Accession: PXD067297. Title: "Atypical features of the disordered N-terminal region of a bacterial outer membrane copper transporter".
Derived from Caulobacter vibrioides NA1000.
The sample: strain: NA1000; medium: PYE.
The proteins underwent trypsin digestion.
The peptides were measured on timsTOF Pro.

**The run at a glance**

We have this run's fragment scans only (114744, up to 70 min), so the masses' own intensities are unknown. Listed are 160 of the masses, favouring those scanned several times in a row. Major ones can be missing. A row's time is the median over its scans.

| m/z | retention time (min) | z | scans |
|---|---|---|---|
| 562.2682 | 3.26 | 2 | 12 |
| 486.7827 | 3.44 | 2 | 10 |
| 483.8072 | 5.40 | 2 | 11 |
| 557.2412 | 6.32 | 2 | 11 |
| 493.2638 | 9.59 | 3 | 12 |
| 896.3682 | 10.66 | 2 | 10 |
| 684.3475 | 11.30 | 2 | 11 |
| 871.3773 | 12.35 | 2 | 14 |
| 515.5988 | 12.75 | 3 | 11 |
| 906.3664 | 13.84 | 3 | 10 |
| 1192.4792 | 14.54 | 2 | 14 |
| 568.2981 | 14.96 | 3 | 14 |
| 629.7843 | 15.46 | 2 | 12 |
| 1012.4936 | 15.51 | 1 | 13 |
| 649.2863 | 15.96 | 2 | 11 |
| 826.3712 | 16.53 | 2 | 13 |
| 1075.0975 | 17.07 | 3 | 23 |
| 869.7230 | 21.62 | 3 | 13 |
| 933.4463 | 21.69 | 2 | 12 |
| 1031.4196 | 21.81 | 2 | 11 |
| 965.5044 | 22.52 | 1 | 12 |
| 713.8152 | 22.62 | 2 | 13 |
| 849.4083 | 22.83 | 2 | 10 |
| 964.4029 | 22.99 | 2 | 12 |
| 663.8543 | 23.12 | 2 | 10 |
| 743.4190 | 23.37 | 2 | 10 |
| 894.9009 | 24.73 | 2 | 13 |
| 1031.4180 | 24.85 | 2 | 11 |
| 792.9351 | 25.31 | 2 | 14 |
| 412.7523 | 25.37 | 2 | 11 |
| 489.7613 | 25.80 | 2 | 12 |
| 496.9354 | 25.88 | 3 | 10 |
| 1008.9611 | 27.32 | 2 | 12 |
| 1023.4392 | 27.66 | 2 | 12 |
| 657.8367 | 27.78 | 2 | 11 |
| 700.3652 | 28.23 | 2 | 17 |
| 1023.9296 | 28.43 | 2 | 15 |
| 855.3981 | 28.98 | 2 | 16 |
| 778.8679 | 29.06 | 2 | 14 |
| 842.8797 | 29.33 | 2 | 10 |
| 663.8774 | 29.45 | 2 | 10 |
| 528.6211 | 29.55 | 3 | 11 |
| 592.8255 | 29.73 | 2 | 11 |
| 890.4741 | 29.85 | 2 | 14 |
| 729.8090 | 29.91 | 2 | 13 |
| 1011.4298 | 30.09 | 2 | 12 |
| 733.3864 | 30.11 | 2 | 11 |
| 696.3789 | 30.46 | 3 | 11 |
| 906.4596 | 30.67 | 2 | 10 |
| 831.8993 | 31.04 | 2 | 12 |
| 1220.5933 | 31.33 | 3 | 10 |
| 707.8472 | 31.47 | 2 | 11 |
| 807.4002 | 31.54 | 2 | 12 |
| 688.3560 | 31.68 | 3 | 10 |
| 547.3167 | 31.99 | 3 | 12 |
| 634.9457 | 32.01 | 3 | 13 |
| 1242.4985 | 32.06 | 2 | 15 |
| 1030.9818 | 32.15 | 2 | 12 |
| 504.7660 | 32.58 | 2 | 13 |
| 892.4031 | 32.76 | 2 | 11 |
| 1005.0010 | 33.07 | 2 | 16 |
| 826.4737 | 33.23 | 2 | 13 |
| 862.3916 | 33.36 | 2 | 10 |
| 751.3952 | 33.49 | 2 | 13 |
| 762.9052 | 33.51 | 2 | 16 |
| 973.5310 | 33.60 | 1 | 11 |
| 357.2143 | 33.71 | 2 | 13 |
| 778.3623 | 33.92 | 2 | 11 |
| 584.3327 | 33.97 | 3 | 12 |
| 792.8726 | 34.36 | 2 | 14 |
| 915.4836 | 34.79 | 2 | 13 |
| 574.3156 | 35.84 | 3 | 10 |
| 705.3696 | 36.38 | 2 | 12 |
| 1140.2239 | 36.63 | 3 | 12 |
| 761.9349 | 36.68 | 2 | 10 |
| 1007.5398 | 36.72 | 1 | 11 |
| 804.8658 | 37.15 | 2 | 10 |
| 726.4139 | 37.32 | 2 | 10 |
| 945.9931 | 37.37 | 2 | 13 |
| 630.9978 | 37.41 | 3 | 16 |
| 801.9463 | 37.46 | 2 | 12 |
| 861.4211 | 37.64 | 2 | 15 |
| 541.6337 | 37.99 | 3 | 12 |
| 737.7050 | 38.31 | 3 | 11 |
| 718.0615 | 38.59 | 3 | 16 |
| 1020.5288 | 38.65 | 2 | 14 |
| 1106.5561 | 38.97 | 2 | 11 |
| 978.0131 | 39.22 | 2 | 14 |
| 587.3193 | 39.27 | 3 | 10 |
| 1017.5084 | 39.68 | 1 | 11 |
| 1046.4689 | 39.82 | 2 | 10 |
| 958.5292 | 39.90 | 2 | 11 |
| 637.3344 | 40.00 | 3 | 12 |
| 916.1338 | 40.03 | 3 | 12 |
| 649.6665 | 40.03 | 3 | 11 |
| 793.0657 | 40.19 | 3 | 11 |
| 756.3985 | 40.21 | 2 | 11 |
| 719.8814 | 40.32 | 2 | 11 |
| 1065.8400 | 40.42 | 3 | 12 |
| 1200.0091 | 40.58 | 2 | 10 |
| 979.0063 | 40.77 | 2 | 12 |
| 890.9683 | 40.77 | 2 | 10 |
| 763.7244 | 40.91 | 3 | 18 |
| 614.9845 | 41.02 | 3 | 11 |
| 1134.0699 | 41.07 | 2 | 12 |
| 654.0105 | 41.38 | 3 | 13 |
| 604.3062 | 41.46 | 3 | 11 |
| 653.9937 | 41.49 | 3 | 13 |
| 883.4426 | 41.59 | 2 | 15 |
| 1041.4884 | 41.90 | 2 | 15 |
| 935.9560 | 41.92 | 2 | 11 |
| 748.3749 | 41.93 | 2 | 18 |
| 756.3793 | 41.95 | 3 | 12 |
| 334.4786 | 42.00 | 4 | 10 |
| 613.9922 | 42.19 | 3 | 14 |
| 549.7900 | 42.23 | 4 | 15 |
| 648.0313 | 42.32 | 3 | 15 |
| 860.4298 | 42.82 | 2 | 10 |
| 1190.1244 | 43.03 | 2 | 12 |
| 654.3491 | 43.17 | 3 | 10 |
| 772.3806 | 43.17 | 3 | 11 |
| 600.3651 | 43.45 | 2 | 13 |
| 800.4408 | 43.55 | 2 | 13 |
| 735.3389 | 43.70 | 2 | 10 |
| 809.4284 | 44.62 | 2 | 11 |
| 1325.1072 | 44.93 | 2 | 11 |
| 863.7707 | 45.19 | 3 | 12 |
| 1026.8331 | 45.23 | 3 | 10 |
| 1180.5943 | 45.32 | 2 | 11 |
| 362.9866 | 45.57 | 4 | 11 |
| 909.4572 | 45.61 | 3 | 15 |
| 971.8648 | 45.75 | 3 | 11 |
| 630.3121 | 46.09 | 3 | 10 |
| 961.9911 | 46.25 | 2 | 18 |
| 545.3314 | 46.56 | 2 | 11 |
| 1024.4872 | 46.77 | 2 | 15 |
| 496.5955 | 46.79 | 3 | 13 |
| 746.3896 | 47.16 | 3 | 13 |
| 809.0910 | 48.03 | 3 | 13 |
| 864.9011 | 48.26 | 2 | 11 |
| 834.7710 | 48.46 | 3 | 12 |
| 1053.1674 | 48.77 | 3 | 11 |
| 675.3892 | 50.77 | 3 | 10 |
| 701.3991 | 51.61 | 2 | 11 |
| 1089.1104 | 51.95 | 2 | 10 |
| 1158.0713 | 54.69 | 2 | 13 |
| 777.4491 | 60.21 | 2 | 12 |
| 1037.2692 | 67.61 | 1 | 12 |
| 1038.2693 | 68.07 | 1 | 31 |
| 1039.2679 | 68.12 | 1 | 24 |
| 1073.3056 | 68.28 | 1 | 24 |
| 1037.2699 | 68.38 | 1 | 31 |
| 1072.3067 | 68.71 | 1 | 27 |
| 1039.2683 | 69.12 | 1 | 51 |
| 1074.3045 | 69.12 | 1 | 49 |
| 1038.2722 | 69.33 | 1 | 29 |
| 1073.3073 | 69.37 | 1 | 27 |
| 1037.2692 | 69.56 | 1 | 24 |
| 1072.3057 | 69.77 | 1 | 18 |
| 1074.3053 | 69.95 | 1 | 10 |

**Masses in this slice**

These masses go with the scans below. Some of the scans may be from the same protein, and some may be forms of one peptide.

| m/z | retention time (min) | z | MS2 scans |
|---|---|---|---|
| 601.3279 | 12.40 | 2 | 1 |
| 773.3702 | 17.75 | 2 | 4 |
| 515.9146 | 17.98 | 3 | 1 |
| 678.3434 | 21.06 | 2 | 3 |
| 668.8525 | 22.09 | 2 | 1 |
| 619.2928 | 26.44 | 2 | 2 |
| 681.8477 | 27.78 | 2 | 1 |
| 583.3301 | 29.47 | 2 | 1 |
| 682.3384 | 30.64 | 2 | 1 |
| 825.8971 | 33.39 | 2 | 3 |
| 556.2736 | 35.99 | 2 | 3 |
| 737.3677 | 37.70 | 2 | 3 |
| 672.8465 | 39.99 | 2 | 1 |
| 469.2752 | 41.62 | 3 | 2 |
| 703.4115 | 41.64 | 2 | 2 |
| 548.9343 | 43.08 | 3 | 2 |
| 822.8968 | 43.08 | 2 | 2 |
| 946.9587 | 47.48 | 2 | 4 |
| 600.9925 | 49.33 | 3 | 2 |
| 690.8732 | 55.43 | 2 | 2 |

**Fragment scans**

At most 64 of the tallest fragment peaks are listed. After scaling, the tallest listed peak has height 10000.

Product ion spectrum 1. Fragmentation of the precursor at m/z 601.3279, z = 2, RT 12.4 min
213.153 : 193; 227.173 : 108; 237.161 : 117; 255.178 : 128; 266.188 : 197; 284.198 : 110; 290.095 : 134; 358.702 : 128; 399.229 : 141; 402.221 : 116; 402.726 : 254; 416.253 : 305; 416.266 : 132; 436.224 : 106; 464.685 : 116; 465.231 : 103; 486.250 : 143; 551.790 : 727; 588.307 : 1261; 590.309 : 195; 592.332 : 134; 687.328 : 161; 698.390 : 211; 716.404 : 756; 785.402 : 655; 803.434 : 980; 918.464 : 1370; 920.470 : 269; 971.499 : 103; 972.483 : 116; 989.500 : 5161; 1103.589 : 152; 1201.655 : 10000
Candidate peptides:
1. VIADSKGDIQR: 99%
Source protein: methylmalonate-semialdehyde dehydrogenase (CoA acylating) (CCNA_02357, A0A0H3CA89)
Fragment matches: 416.266 y3, 588.307 y5, 716.404 y6, 358.702 y6++, 803.434 y7, 402.221 y7++, 918.464 y8, 989.500 y9, 551.790 y10++, 284.198 b3, 399.229 b4, 486.250 b5, 698.390 y6-H2O, 971.499 y9-H2O, 972.483 y9-NH3, 266.188 b3-H2O, 592.332 precursor-H2O++, 1201.655 precursor

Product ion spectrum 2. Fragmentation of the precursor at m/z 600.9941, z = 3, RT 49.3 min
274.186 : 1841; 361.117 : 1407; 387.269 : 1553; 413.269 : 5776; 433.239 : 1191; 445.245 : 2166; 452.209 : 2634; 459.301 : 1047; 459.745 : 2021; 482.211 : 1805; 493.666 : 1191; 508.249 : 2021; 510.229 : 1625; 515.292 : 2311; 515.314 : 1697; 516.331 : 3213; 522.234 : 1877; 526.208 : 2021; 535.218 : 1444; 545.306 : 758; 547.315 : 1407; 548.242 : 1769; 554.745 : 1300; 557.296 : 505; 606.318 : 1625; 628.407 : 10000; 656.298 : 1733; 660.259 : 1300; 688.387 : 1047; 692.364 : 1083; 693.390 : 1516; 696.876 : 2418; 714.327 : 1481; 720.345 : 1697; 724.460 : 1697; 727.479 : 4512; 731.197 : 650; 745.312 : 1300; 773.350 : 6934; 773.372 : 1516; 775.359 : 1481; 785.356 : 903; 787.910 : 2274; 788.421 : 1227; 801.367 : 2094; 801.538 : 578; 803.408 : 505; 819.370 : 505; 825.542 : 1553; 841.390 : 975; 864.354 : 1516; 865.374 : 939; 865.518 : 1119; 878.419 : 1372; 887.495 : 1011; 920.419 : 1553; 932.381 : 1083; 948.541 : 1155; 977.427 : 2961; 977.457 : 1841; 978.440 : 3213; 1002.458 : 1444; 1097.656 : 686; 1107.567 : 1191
Candidate peptides:
1. TYHEEIFGPVLQIVR: 99%
Source protein: methylmalonate-semialdehyde dehydrogenase (CoA acylating) (CCNA_02357, A0A0H3CA89)
Fragment matches: 274.186 y2, 387.269 y3, 628.407 y5, 727.479 y6, 660.259 b5, 773.350 b6, 920.419 b7, 977.427 b8

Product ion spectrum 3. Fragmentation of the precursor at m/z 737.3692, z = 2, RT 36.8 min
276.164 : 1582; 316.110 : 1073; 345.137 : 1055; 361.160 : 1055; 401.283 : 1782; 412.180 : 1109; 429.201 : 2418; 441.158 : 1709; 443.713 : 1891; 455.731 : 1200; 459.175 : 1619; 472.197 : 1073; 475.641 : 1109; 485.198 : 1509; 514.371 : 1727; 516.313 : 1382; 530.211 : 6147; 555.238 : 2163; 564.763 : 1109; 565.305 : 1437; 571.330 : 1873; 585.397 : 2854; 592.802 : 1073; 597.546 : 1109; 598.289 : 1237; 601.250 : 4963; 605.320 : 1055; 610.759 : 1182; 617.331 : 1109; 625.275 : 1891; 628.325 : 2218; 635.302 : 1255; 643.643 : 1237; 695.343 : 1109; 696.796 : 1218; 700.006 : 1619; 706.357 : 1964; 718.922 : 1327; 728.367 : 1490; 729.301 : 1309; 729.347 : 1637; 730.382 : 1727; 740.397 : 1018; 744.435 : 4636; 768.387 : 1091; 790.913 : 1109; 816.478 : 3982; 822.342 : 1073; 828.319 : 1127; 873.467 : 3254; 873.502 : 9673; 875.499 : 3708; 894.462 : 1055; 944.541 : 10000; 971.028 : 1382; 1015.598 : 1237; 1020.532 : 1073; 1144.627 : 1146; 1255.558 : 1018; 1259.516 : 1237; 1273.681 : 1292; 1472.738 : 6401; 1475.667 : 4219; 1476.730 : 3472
Candidate peptides:
1. AEEEAAGAC(cam)ALLLR: 99%
Source protein: ATP-dependent nuclease subunit B AddB (addB, A0A0H3CC48)
Fragment matches: 401.283 y3, 514.371 y4, 585.397 y5, 816.478 y7, 873.502 y8, 944.541 y9, 1144.627 y11, 1273.681 y12, 459.175 b4, 530.211 b5, 601.250 b6, 729.301 b8, 628.325 y12-H2O++, 441.158 b4-H2O, 728.367 precursor-H2O++

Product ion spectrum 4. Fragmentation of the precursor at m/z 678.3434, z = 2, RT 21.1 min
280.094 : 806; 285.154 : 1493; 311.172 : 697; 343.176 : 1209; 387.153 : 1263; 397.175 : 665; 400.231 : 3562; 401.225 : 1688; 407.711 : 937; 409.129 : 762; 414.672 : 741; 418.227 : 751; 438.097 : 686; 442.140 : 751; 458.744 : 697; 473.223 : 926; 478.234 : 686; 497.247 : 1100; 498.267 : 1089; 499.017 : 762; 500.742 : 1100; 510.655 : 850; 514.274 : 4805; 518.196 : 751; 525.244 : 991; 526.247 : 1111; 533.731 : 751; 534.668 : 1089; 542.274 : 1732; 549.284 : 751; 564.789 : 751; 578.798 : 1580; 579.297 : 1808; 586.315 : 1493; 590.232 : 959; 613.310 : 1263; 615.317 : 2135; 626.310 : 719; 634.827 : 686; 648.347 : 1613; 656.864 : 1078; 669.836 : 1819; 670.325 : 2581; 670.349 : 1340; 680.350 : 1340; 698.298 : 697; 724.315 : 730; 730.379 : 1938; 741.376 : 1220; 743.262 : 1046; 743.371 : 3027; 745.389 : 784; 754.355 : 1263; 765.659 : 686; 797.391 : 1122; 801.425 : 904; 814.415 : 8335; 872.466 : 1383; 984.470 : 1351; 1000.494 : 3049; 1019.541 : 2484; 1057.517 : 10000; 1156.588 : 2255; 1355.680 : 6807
Candidate peptides:
1. AQVGWAQTNPQR: 99%
Source protein: methylmalonate-semialdehyde dehydrogenase (CoA acylating) (CCNA_02357, A0A0H3CA89)
Fragment matches: 400.231 y3, 514.274 y4, 615.317 y5, 743.371 y6, 814.415 y7, 407.711 y7++, 1000.494 y8, 1057.517 y9, 1156.588 y10, 578.798 y10++, 542.274 b5, 613.310 b6, 741.376 b7, 497.247 y4-NH3, 797.391 y7-NH3, 525.244 b5-NH3, 669.836 precursor-NH3++, 1355.680 precursor, 285.154 QVG internal, 343.176 VGW internal, 579.297 y10++ iso1

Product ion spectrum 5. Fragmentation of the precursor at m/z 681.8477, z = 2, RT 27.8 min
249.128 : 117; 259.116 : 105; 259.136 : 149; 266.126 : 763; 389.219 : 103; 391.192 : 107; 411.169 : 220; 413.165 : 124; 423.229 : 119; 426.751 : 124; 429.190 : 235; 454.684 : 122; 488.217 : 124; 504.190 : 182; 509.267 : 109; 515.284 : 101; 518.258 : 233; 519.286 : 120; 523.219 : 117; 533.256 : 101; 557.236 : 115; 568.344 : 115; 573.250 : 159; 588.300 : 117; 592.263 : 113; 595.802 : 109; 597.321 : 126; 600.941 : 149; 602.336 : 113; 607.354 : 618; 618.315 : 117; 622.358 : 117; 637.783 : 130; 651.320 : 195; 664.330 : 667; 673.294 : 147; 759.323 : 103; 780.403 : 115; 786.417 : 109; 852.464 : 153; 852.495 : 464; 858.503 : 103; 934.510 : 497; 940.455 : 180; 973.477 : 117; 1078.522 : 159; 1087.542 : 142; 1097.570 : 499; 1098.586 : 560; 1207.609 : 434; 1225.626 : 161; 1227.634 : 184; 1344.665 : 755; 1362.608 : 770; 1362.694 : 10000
Candidate peptides:
1. HQYGNGVAIFTR: 99%
Source protein: methylmalonate-semialdehyde dehydrogenase (CoA acylating) (CCNA_02357, A0A0H3CA89)
Fragment matches: 423.229 y3, 607.354 y5, 934.510 y9, 1097.570 y10, 1225.626 y11, 266.126 b2, 429.190 b3, 940.455 b9, 1087.542 b10, 259.136 y2-NH3, 519.286 y4-NH3, 1207.609 y11-H2O, 1362.694 precursor

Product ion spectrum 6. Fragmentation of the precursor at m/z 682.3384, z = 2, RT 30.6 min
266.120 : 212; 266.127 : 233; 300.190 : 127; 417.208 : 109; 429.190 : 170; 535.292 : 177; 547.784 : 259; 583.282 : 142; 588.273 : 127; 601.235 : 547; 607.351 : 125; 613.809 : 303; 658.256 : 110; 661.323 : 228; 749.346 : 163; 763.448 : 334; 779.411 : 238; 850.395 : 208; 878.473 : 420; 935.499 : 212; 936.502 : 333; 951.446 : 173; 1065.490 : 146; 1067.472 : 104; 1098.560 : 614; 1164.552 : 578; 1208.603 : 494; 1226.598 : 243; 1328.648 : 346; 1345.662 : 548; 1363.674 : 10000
Against scan 5, this peptide measures about 0.98 Da heavier. Recurring here: that scan's b2, b3 and y5. Moved by the same mass: scan 5's y9 to 935.499, y10 to 1098.560, y11 to 1226.598.
Candidate peptides:
1. HQYGN(deam)GVAIFTR: 99%
Source protein: methylmalonate-semialdehyde dehydrogenase (CoA acylating) (CCNA_02357, A0A0H3CA89)
Fragment matches: 607.351 y5, 763.448 y7, 878.473 y8, 935.499 y9, 1098.560 y10, 1226.598 y11, 613.809 y11++, 266.127 b2, 429.190 b3, 601.235 b5, 658.256 b6, 1208.603 y11-H2O, 1363.674 precursor

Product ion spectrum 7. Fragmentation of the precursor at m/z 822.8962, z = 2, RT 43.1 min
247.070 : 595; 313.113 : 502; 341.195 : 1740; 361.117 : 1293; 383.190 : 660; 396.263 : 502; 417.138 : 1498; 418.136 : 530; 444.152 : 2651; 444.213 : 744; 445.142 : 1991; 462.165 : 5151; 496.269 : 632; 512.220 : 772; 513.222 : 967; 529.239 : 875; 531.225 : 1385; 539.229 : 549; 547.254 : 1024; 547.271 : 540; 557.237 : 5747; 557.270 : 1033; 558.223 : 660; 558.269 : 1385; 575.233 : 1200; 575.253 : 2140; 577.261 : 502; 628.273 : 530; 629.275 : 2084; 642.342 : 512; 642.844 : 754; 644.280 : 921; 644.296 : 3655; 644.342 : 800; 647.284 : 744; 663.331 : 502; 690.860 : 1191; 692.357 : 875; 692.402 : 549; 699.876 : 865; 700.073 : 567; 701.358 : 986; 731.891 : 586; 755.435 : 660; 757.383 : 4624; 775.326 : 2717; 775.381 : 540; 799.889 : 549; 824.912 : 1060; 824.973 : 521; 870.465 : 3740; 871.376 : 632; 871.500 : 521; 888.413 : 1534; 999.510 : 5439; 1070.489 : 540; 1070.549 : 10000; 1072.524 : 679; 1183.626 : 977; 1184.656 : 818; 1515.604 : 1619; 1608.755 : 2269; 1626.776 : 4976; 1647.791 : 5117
Candidate peptides:
1. DMNTLAEILSSEHGK: 99%
Source protein: methylmalonate-semialdehyde dehydrogenase (CoA acylating) (CCNA_02357, A0A0H3CA89)
Fragment matches: 341.195 y3, 557.270 y5, 644.296 y6, 757.383 y7, 870.465 y8, 999.510 y9, 1070.549 y10, 1183.626 y11, 642.844 y12++, 699.876 y13++, 247.070 b2, 361.117 b3, 462.165 b4, 575.253 b5, 775.326 b7, 888.413 b8, 690.860 y13-H2O++, 444.152 b4-H2O, 445.142 b4-NH3, 557.237 b5-H2O, 558.223 b5-NH3, 628.273 b6-H2O, 871.376 b8-NH3, 547.254 a5

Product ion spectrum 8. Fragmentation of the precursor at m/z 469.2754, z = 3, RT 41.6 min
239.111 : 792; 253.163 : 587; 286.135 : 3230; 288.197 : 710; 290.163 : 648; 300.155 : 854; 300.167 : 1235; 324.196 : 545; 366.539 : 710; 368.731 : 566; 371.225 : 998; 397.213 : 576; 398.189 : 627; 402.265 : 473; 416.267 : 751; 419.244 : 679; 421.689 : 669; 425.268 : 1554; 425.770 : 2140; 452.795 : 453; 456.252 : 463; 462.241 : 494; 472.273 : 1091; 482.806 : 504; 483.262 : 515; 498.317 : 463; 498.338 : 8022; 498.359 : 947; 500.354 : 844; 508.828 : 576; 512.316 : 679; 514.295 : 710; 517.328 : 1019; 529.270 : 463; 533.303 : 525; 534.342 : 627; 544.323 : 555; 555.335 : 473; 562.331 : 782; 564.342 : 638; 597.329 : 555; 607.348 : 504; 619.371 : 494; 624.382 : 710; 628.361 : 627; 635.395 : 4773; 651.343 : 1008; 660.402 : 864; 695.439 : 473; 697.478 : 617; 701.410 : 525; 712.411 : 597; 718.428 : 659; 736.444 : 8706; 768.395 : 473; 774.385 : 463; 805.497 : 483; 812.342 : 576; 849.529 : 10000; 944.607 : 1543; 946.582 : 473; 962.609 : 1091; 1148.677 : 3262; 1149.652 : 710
Candidate peptides:
1. SAVDAILTHPLIR: 99%
Source protein: methylmalonate-semialdehyde dehydrogenase (CoA acylating) (CCNA_02357, A0A0H3CA89)
Fragment matches: 498.338 y4, 635.395 y5, 736.444 y6, 849.529 y7, 425.268 y7++, 962.609 y8, 517.328 y9++, 1148.677 y10, 624.382 y11++, 718.428 y6-H2O, 416.267 y7-H2O++, 944.607 y8-H2O, 607.348 b12-H2O++, 239.111 TH internal, 300.155 DAI internal

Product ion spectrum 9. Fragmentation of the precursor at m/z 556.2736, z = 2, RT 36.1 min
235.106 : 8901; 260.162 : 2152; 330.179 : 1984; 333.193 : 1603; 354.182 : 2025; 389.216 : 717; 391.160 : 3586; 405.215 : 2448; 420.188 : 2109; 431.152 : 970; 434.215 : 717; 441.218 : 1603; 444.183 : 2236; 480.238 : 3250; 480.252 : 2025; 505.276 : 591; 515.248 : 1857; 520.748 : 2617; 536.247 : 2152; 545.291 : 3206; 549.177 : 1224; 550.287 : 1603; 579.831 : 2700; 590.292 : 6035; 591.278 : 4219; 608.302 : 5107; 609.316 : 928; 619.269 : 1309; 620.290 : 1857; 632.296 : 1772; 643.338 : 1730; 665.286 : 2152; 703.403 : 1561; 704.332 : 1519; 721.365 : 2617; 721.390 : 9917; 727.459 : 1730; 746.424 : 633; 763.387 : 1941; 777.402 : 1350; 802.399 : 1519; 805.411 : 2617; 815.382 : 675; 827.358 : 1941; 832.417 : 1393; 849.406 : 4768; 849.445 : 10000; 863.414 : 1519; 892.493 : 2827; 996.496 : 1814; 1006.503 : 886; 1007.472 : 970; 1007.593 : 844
Candidate peptides:
1. DFQLQGFEK: 99%
Source protein: methylmalonate-semialdehyde dehydrogenase (CoA acylating) (CCNA_02357, A0A0H3CA89)
Fragment matches: 480.252 y4, 608.302 y5, 721.390 y6, 849.445 y7, 996.496 y8, 391.160 b3, 632.296 b5, 405.215 y3-H2O, 590.292 y5-H2O, 591.278 y5-NH3, 832.417 y7-NH3, 235.106 a2, 389.216 FQL internal

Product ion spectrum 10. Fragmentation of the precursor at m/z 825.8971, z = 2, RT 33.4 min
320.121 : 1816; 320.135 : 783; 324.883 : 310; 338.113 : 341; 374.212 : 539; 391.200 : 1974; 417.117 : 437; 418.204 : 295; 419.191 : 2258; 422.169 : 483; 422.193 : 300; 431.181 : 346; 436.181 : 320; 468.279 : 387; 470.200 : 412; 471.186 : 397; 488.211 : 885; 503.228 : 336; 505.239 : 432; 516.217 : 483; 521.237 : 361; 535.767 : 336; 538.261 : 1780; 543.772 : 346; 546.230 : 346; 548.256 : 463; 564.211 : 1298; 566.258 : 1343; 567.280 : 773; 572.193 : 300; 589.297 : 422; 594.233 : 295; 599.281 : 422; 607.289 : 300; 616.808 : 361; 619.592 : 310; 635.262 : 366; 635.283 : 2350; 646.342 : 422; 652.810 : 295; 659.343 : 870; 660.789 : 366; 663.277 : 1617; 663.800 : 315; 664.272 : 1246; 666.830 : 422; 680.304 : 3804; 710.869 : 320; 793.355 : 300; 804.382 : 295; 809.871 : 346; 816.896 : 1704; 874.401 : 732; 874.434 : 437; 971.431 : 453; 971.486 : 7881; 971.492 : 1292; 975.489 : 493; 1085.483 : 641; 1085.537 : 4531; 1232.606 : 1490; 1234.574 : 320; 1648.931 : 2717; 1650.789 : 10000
Candidate peptides:
1. FGDVFNPNTGEVQAR: 99%
Source protein: methylmalonate-semialdehyde dehydrogenase (CoA acylating) (CCNA_02357, A0A0H3CA89)
Fragment matches: 374.212 y3, 659.343 y6, 874.434 y8, 971.492 y9, 1085.537 y10, 1232.606 y11, 616.808 y11++, 320.121 b3, 419.191 b4, 566.258 b5, 680.304 b6, 548.256 b5-H2O, 663.277 b6-NH3, 538.261 a5, 816.896 precursor-H2O++, 1650.789 precursor

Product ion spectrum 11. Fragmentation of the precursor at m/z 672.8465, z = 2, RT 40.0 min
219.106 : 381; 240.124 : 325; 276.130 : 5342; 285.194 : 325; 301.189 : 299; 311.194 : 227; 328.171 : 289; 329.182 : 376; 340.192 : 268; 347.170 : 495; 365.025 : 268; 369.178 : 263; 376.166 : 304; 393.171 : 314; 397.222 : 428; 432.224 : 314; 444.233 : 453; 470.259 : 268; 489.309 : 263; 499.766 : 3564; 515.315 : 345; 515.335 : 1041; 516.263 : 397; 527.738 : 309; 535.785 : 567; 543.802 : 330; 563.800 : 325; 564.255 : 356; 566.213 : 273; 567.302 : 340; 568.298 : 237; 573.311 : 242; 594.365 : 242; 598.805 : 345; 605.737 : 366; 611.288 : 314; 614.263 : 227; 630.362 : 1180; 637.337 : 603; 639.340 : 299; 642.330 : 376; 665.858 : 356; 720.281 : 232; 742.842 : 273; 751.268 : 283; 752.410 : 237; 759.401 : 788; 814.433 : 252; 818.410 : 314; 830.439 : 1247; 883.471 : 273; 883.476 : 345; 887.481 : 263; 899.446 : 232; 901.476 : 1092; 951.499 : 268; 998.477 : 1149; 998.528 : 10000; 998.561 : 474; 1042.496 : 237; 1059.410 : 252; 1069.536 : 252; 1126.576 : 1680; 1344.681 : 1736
Candidate peptides:
1. AFGAPAAEDLLGGR: 99%
Source protein: Erythromycin esterase family protein (CCNA_00910, A0A0H3C6M4)
Fragment matches: 515.335 y5, 630.362 y6, 759.401 y7, 830.439 y8, 901.476 y9, 998.528 y10, 499.766 y10++, 1126.576 y12, 563.800 y12++, 637.337 y13++, 276.130 b3, 347.170 b4, 883.471 y9-H2O, 568.298 b7-H2O, 369.178 PAAE internal

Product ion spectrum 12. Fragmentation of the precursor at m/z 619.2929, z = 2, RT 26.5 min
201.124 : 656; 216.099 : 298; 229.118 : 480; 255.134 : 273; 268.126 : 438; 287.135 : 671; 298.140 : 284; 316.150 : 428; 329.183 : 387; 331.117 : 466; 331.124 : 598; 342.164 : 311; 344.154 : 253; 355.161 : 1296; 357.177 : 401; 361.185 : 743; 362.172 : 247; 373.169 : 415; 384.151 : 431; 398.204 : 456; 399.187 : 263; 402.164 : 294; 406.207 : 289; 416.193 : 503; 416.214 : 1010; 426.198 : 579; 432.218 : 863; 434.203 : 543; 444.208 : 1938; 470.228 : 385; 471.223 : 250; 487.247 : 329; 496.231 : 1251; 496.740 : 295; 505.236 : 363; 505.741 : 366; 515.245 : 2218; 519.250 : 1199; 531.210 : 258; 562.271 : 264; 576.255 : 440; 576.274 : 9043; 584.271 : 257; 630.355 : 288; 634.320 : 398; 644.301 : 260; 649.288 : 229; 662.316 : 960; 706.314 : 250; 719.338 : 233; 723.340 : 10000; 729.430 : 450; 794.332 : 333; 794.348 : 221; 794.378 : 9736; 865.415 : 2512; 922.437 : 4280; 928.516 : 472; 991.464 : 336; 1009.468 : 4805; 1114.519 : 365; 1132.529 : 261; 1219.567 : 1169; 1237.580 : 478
Candidate peptides:
1. DLSGAAFGSAGER: 99%
Source protein: methylmalonate-semialdehyde dehydrogenase (CoA acylating) (CCNA_02357, A0A0H3CA89)
Fragment matches: 361.185 y3, 432.218 y4, 519.250 y5, 576.274 y6, 723.340 y7, 362.172 y7++, 794.378 y8, 865.415 y9, 922.437 y10, 1009.468 y11, 505.236 y11++, 229.118 b2, 316.150 b3, 373.169 b4, 444.208 b5, 515.245 b6, 662.316 b7, 719.338 b8, 287.135 y2-NH3, 344.154 y3-NH3, 706.314 y7-NH3, 991.464 y11-H2O, 496.231 y11-H2O++, 298.140 b3-H2O, 355.161 b4-H2O, 426.198 b5-H2O, 644.301 b7-H2O, 201.124 a2, 416.214 a5, 487.247 a6, 634.320 a7, 1237.580 precursor, 216.099 SGA internal, 329.183 LSGA internal, 505.741 y11++ iso1

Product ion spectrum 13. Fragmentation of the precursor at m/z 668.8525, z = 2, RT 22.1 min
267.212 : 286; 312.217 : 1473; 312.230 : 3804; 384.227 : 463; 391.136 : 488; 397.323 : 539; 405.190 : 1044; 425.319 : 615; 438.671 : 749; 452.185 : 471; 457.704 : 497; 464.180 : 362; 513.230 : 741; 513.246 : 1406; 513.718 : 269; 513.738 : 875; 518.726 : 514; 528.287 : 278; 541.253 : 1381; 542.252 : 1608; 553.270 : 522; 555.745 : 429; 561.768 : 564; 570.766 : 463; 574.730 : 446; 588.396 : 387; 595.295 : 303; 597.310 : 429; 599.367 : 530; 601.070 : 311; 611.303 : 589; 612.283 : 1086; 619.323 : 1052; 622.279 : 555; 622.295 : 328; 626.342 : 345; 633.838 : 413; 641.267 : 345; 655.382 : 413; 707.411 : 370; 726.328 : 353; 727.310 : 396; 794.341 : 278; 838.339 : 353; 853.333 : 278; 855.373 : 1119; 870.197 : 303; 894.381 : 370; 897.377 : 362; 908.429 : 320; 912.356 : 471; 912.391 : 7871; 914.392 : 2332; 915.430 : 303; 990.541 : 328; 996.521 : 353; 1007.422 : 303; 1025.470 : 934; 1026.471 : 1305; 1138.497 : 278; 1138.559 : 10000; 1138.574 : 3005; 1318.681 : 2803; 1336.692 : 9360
Candidate peptides:
1. VVLLGENAHGDGR: 99%
Source protein: Erythromycin esterase family protein (CCNA_00910, A0A0H3C6M4)
Fragment matches: 541.253 y5, 612.283 y6, 726.328 y7, 855.373 y8, 912.391 y9, 1025.470 y10, 513.246 y10++, 1138.559 y11, 619.323 y12++, 312.230 b3, 425.319 b4, 990.541 b10, 838.339 y8-NH3, 894.381 y9-H2O, 707.411 b7-H2O

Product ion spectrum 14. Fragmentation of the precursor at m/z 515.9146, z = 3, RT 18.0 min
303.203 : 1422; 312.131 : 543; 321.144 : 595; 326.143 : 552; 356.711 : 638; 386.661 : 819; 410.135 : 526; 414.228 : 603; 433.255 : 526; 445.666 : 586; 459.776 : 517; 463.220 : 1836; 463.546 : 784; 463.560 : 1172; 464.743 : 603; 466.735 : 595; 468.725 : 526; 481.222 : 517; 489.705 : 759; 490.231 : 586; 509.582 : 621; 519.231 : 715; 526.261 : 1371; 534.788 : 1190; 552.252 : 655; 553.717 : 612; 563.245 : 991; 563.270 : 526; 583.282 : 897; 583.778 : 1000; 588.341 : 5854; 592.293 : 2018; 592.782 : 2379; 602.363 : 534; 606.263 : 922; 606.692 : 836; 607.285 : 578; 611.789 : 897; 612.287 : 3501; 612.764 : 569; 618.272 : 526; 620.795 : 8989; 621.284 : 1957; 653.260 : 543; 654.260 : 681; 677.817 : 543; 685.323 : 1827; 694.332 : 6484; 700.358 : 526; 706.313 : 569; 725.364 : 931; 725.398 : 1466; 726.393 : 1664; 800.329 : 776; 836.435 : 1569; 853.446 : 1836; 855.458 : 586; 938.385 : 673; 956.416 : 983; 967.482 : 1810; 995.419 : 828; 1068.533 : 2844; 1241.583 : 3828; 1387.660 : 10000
Candidate peptides:
1. SAFGDTNQHGVEGVK: 99%
Source protein: methylmalonate-semialdehyde dehydrogenase (CoA acylating) (CCNA_02357, A0A0H3CA89)
Fragment matches: 303.203 y3, 588.341 y6, 725.398 y7, 853.446 y8, 967.482 y9, 1068.533 y10, 592.293 y11++, 620.795 y12++, 1387.660 y13, 694.332 y13++, 414.228 y4-H2O, 836.435 y8-NH3, 526.261 y10-NH3++, 583.282 y11-H2O++, 583.778 y11-NH3++, 611.789 y12-H2O++, 612.287 y12-NH3++, 685.323 y13-H2O++

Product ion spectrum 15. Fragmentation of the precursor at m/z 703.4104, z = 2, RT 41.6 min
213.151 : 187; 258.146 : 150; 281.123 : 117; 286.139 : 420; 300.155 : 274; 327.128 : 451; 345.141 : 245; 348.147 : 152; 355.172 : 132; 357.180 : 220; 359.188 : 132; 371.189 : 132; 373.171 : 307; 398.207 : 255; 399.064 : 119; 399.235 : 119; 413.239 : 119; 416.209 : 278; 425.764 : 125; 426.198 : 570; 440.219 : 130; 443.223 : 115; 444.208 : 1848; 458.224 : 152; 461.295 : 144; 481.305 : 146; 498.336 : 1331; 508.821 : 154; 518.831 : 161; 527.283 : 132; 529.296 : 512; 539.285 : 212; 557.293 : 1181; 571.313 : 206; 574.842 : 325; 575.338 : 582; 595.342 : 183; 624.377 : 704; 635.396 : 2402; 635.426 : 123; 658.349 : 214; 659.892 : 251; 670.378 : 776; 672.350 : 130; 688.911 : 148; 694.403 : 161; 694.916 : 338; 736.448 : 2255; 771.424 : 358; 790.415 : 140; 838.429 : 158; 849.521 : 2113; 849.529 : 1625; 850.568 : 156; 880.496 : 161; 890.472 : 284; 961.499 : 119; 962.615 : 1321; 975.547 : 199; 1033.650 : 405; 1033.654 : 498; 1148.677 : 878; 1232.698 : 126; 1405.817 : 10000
Same neutral mass as scan 8, in a different charge state and at about the same time. The peaks in common include scan 8's y4, y5, y6, y7, y8, y10 and y11++.
Candidate peptides:
1. SAVDAILTHPLIR: 99%
Source protein: methylmalonate-semialdehyde dehydrogenase (CoA acylating) (CCNA_02357, A0A0H3CA89)
Fragment matches: 498.336 y4, 635.396 y5, 736.448 y6, 849.529 y7, 962.615 y8, 1033.650 y9, 1148.677 y10, 574.842 y10++, 624.377 y11++, 659.892 y12++, 258.146 b3, 373.171 b4, 444.208 b5, 557.293 b6, 670.378 b7, 771.424 b8, 508.821 y9-NH3++, 426.198 b5-H2O, 539.285 b6-H2O, 890.472 b9-H2O, 529.296 a6, 694.403 precursor-H2O++, 1405.817 precursor, 286.139 AVD internal, 300.155 DAI internal, 413.239 DAIL internal

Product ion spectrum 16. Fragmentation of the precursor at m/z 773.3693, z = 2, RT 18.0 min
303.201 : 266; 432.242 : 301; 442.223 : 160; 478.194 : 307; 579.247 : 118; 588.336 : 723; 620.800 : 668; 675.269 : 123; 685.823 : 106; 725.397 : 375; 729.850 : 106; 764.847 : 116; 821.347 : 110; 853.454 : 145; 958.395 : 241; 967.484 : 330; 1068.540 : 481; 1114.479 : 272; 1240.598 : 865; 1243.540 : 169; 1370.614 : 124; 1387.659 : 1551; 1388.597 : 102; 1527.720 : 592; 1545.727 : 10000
The same neutral mass as scan 14, in a different charge state and at about the same time. Recurring here: scan 14's y3, y6, y7, y8, y9, y10, y12++ and y13.
Candidate peptides:
1. SAFGDTNQHGVEGVK: 99%
Source protein: methylmalonate-semialdehyde dehydrogenase (CoA acylating) (CCNA_02357, A0A0H3CA89)
Fragment matches: 303.201 y3, 432.242 y4, 588.336 y6, 725.397 y7, 853.454 y8, 967.484 y9, 1068.540 y10, 1240.598 y12, 620.800 y12++, 1387.659 y13, 729.850 y14++, 478.194 b5, 579.247 b6, 821.347 b8, 958.395 b9, 1114.479 b11, 1243.540 b12, 1370.614 y13-NH3, 685.823 y13-NH3++, 675.269 b7-H2O, 764.847 precursor-NH3++, 1545.727 precursor

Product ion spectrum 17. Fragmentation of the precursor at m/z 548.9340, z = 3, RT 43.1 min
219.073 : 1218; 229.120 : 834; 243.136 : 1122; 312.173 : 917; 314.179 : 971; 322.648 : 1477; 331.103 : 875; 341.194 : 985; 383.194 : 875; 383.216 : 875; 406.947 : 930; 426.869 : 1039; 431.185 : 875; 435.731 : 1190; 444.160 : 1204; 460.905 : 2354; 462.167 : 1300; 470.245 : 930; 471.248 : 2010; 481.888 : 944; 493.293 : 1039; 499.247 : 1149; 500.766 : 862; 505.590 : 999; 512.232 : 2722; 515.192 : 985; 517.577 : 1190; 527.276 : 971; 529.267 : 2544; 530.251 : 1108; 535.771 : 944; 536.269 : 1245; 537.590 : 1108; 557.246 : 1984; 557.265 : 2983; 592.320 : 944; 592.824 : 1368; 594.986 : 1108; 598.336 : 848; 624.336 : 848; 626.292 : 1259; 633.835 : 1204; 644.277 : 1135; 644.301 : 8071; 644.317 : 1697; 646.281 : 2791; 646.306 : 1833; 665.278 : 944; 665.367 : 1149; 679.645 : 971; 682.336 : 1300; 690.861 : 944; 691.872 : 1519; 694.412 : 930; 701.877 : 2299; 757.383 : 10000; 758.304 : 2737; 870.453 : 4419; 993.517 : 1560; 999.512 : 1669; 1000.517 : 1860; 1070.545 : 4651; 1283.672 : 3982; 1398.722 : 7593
The same neutral mass as scan 7, in a different charge state and at about the same time. Shared peaks include that scan's b4, y3, y5, y6, y7, y8, y9 and y10.
Candidate peptides:
1. DMNTLAEILSSEHGK: 99%
Source protein: methylmalonate-semialdehyde dehydrogenase (CoA acylating) (CCNA_02357, A0A0H3CA89)
Fragment matches: 341.194 y3, 470.245 y4, 557.265 y5, 644.301 y6, 322.648 y6++, 757.383 y7, 870.453 y8, 435.731 y8++, 999.512 y9, 1070.545 y10, 535.771 y10++, 592.320 y11++, 1398.722 y13, 462.167 b4, 646.281 b6, 626.292 y6-H2O, 633.835 y12-H2O++, 690.861 y13-H2O++, 444.160 b4-H2O, 557.246 b5-H2O, 758.304 b7-NH3, 536.269 y10++ iso1, 592.824 y11++ iso1, 1000.517 y9 iso1

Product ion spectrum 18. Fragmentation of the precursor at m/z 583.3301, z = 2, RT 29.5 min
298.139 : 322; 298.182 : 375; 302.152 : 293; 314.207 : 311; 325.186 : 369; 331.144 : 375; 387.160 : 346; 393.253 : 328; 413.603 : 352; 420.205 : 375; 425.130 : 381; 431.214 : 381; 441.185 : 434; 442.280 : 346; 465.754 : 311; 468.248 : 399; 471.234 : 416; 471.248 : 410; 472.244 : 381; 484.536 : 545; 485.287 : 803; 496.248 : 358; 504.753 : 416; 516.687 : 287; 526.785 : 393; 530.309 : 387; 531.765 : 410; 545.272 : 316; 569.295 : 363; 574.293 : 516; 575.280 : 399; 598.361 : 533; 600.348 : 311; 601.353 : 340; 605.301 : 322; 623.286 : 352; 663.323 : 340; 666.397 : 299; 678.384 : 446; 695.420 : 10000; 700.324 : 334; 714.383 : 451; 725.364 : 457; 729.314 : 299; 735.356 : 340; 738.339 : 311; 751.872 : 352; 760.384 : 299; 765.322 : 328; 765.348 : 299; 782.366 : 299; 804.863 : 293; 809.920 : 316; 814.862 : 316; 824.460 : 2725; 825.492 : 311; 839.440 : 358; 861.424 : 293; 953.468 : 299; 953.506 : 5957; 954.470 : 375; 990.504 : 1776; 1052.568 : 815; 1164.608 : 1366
Candidate peptides:
1. LVEEPLNPVR: 99%
Source protein: ATP-dependent nuclease subunit B AddB (addB, A0A0H3CC48)
Fragment matches: 485.287 y4, 598.361 y5, 695.420 y6, 824.460 y7, 953.506 y8, 1052.568 y9, 526.785 y9++, 471.248 b4, 468.248 y4-NH3, 678.384 y6-NH3, 314.207 a3, 325.186 PLN internal

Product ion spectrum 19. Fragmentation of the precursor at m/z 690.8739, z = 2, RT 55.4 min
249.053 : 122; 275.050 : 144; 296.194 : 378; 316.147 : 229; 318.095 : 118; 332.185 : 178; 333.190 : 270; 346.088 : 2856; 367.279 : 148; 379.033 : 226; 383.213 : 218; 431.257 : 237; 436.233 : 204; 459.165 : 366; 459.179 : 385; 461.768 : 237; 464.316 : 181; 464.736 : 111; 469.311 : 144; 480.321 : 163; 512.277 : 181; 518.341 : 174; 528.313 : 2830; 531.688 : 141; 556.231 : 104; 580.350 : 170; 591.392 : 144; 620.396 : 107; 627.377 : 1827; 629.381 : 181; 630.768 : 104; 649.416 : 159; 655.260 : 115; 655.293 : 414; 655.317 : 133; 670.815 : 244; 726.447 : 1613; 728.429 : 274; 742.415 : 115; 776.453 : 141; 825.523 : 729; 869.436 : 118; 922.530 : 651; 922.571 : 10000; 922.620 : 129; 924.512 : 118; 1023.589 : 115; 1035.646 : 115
Candidate peptides:
1. C(pyrocam)MALPVVVPVGQK: 75%
Source protein: methylmalonate-semialdehyde dehydrogenase (CoA acylating) (CCNA_02357, A0A0H3CA89), if the peptide is right
Fragment matches: 431.257 y4, 528.313 y5, 627.377 y6, 726.447 y7, 825.523 y8, 922.571 y9, 1035.646 y10, 518.341 y10++, 275.050 b2, 346.088 b3, 459.179 b4, 556.231 b5, 655.293 b6, 318.095 a3, 296.194 PVV internal

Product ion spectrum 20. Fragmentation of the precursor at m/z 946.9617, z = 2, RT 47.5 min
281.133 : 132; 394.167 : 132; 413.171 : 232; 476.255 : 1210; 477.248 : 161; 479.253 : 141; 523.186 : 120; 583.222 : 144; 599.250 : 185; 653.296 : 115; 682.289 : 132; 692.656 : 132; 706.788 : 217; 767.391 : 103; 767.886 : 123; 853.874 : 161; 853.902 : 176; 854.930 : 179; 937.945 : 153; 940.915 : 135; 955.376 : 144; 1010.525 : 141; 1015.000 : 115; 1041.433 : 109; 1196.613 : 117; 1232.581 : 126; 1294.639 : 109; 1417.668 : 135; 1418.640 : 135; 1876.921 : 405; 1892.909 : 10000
Candidate peptides:
1. WPEGEVADSSFVIPTMK: 60%
Source protein: methylmalonate-semialdehyde dehydrogenase (CoA acylating) (CCNA_02357, A0A0H3CA89), if the peptide is right
Fragment matches: 476.255 y4, 853.902 y16++, 599.250 b5, 1417.668 b13, 937.945 precursor-H2O++, 1892.909 precursor

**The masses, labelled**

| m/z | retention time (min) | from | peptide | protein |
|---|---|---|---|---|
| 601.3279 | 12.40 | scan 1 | VIADSKGDIQR | methylmalonate-semialdehyde dehydrogenase (CoA acylating) (A0A0H3CA89) |
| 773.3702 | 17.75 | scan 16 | SAFGDTNQHGVEGVK | methylmalonate-semialdehyde dehydrogenase (CoA acylating) (A0A0H3CA89) |
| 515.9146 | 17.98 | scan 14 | SAFGDTNQHGVEGVK | methylmalonate-semialdehyde dehydrogenase (CoA acylating) (A0A0H3CA89) |
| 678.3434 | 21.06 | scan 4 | AQVGWAQTNPQR | methylmalonate-semialdehyde dehydrogenase (CoA acylating) (A0A0H3CA89) |
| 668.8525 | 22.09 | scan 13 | VVLLGENAHGDGR | Erythromycin esterase family protein (A0A0H3C6M4) |
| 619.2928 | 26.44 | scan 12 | DLSGAAFGSAGER | methylmalonate-semialdehyde dehydrogenase (CoA acylating) (A0A0H3CA89) |
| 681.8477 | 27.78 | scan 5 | HQYGNGVAIFTR | methylmalonate-semialdehyde dehydrogenase (CoA acylating) (A0A0H3CA89) |
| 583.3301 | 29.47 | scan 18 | LVEEPLNPVR | addB |
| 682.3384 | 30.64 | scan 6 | HQYGN(deam)GVAIFTR | methylmalonate-semialdehyde dehydrogenase (CoA acylating) (A0A0H3CA89) |
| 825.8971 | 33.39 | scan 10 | FGDVFNPNTGEVQAR | methylmalonate-semialdehyde dehydrogenase (CoA acylating) (A0A0H3CA89) |
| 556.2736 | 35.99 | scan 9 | DFQLQGFEK | methylmalonate-semialdehyde dehydrogenase (CoA acylating) (A0A0H3CA89) |
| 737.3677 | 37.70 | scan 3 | AEEEAAGAC(cam)ALLLR | addB |
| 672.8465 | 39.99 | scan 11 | AFGAPAAEDLLGGR | Erythromycin esterase family protein (A0A0H3C6M4) |
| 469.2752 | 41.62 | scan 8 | SAVDAILTHPLIR | methylmalonate-semialdehyde dehydrogenase (CoA acylating) (A0A0H3CA89) |
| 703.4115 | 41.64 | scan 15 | SAVDAILTHPLIR | methylmalonate-semialdehyde dehydrogenase (CoA acylating) (A0A0H3CA89) |
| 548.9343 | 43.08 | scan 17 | DMNTLAEILSSEHGK | methylmalonate-semialdehyde dehydrogenase (CoA acylating) (A0A0H3CA89) |
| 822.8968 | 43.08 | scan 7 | DMNTLAEILSSEHGK | methylmalonate-semialdehyde dehydrogenase (CoA acylating) (A0A0H3CA89) |
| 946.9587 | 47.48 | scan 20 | WPEGEVADSSFVIPTMK (uncertain) | methylmalonate-semialdehyde dehydrogenase (CoA acylating) (A0A0H3CA89), if the peptide is right |
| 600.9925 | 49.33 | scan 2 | TYHEEIFGPVLQIVR | methylmalonate-semialdehyde dehydrogenase (CoA acylating) (A0A0H3CA89) |
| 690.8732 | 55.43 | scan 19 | C(pyrocam)MALPVVVPVGQK (uncertain) | methylmalonate-semialdehyde dehydrogenase (CoA acylating) (A0A0H3CA89), if the peptide is right |

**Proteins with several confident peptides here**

- Scans 1, 2, 4, 5, 6, 7, 8, 9, 10, 12, 14, 15, 16 and 17: 10 peptides of methylmalonate-semialdehyde dehydrogenase (CoA acylating) (CCNA_02357, A0A0H3CA89). These scans cover residues 20-34, 53-64, 79-104, 207-219, 268-280, 353-361, 379-393, 407-418 and 456-470 of its 498 residues. Scans 19 and 20 may belong here too.
- Scans 3 and 18: 2 peptides of ATP-dependent nuclease subunit B AddB (addB, A0A0H3CC48). These scans cover residues 353-366 and 423-432 of its 996 residues.
- Scans 11 and 13: 2 peptides of Erythromycin esterase family protein (CCNA_00910, A0A0H3C6M4). These scans cover residues 47-59 and 285-298 of its 396 residues.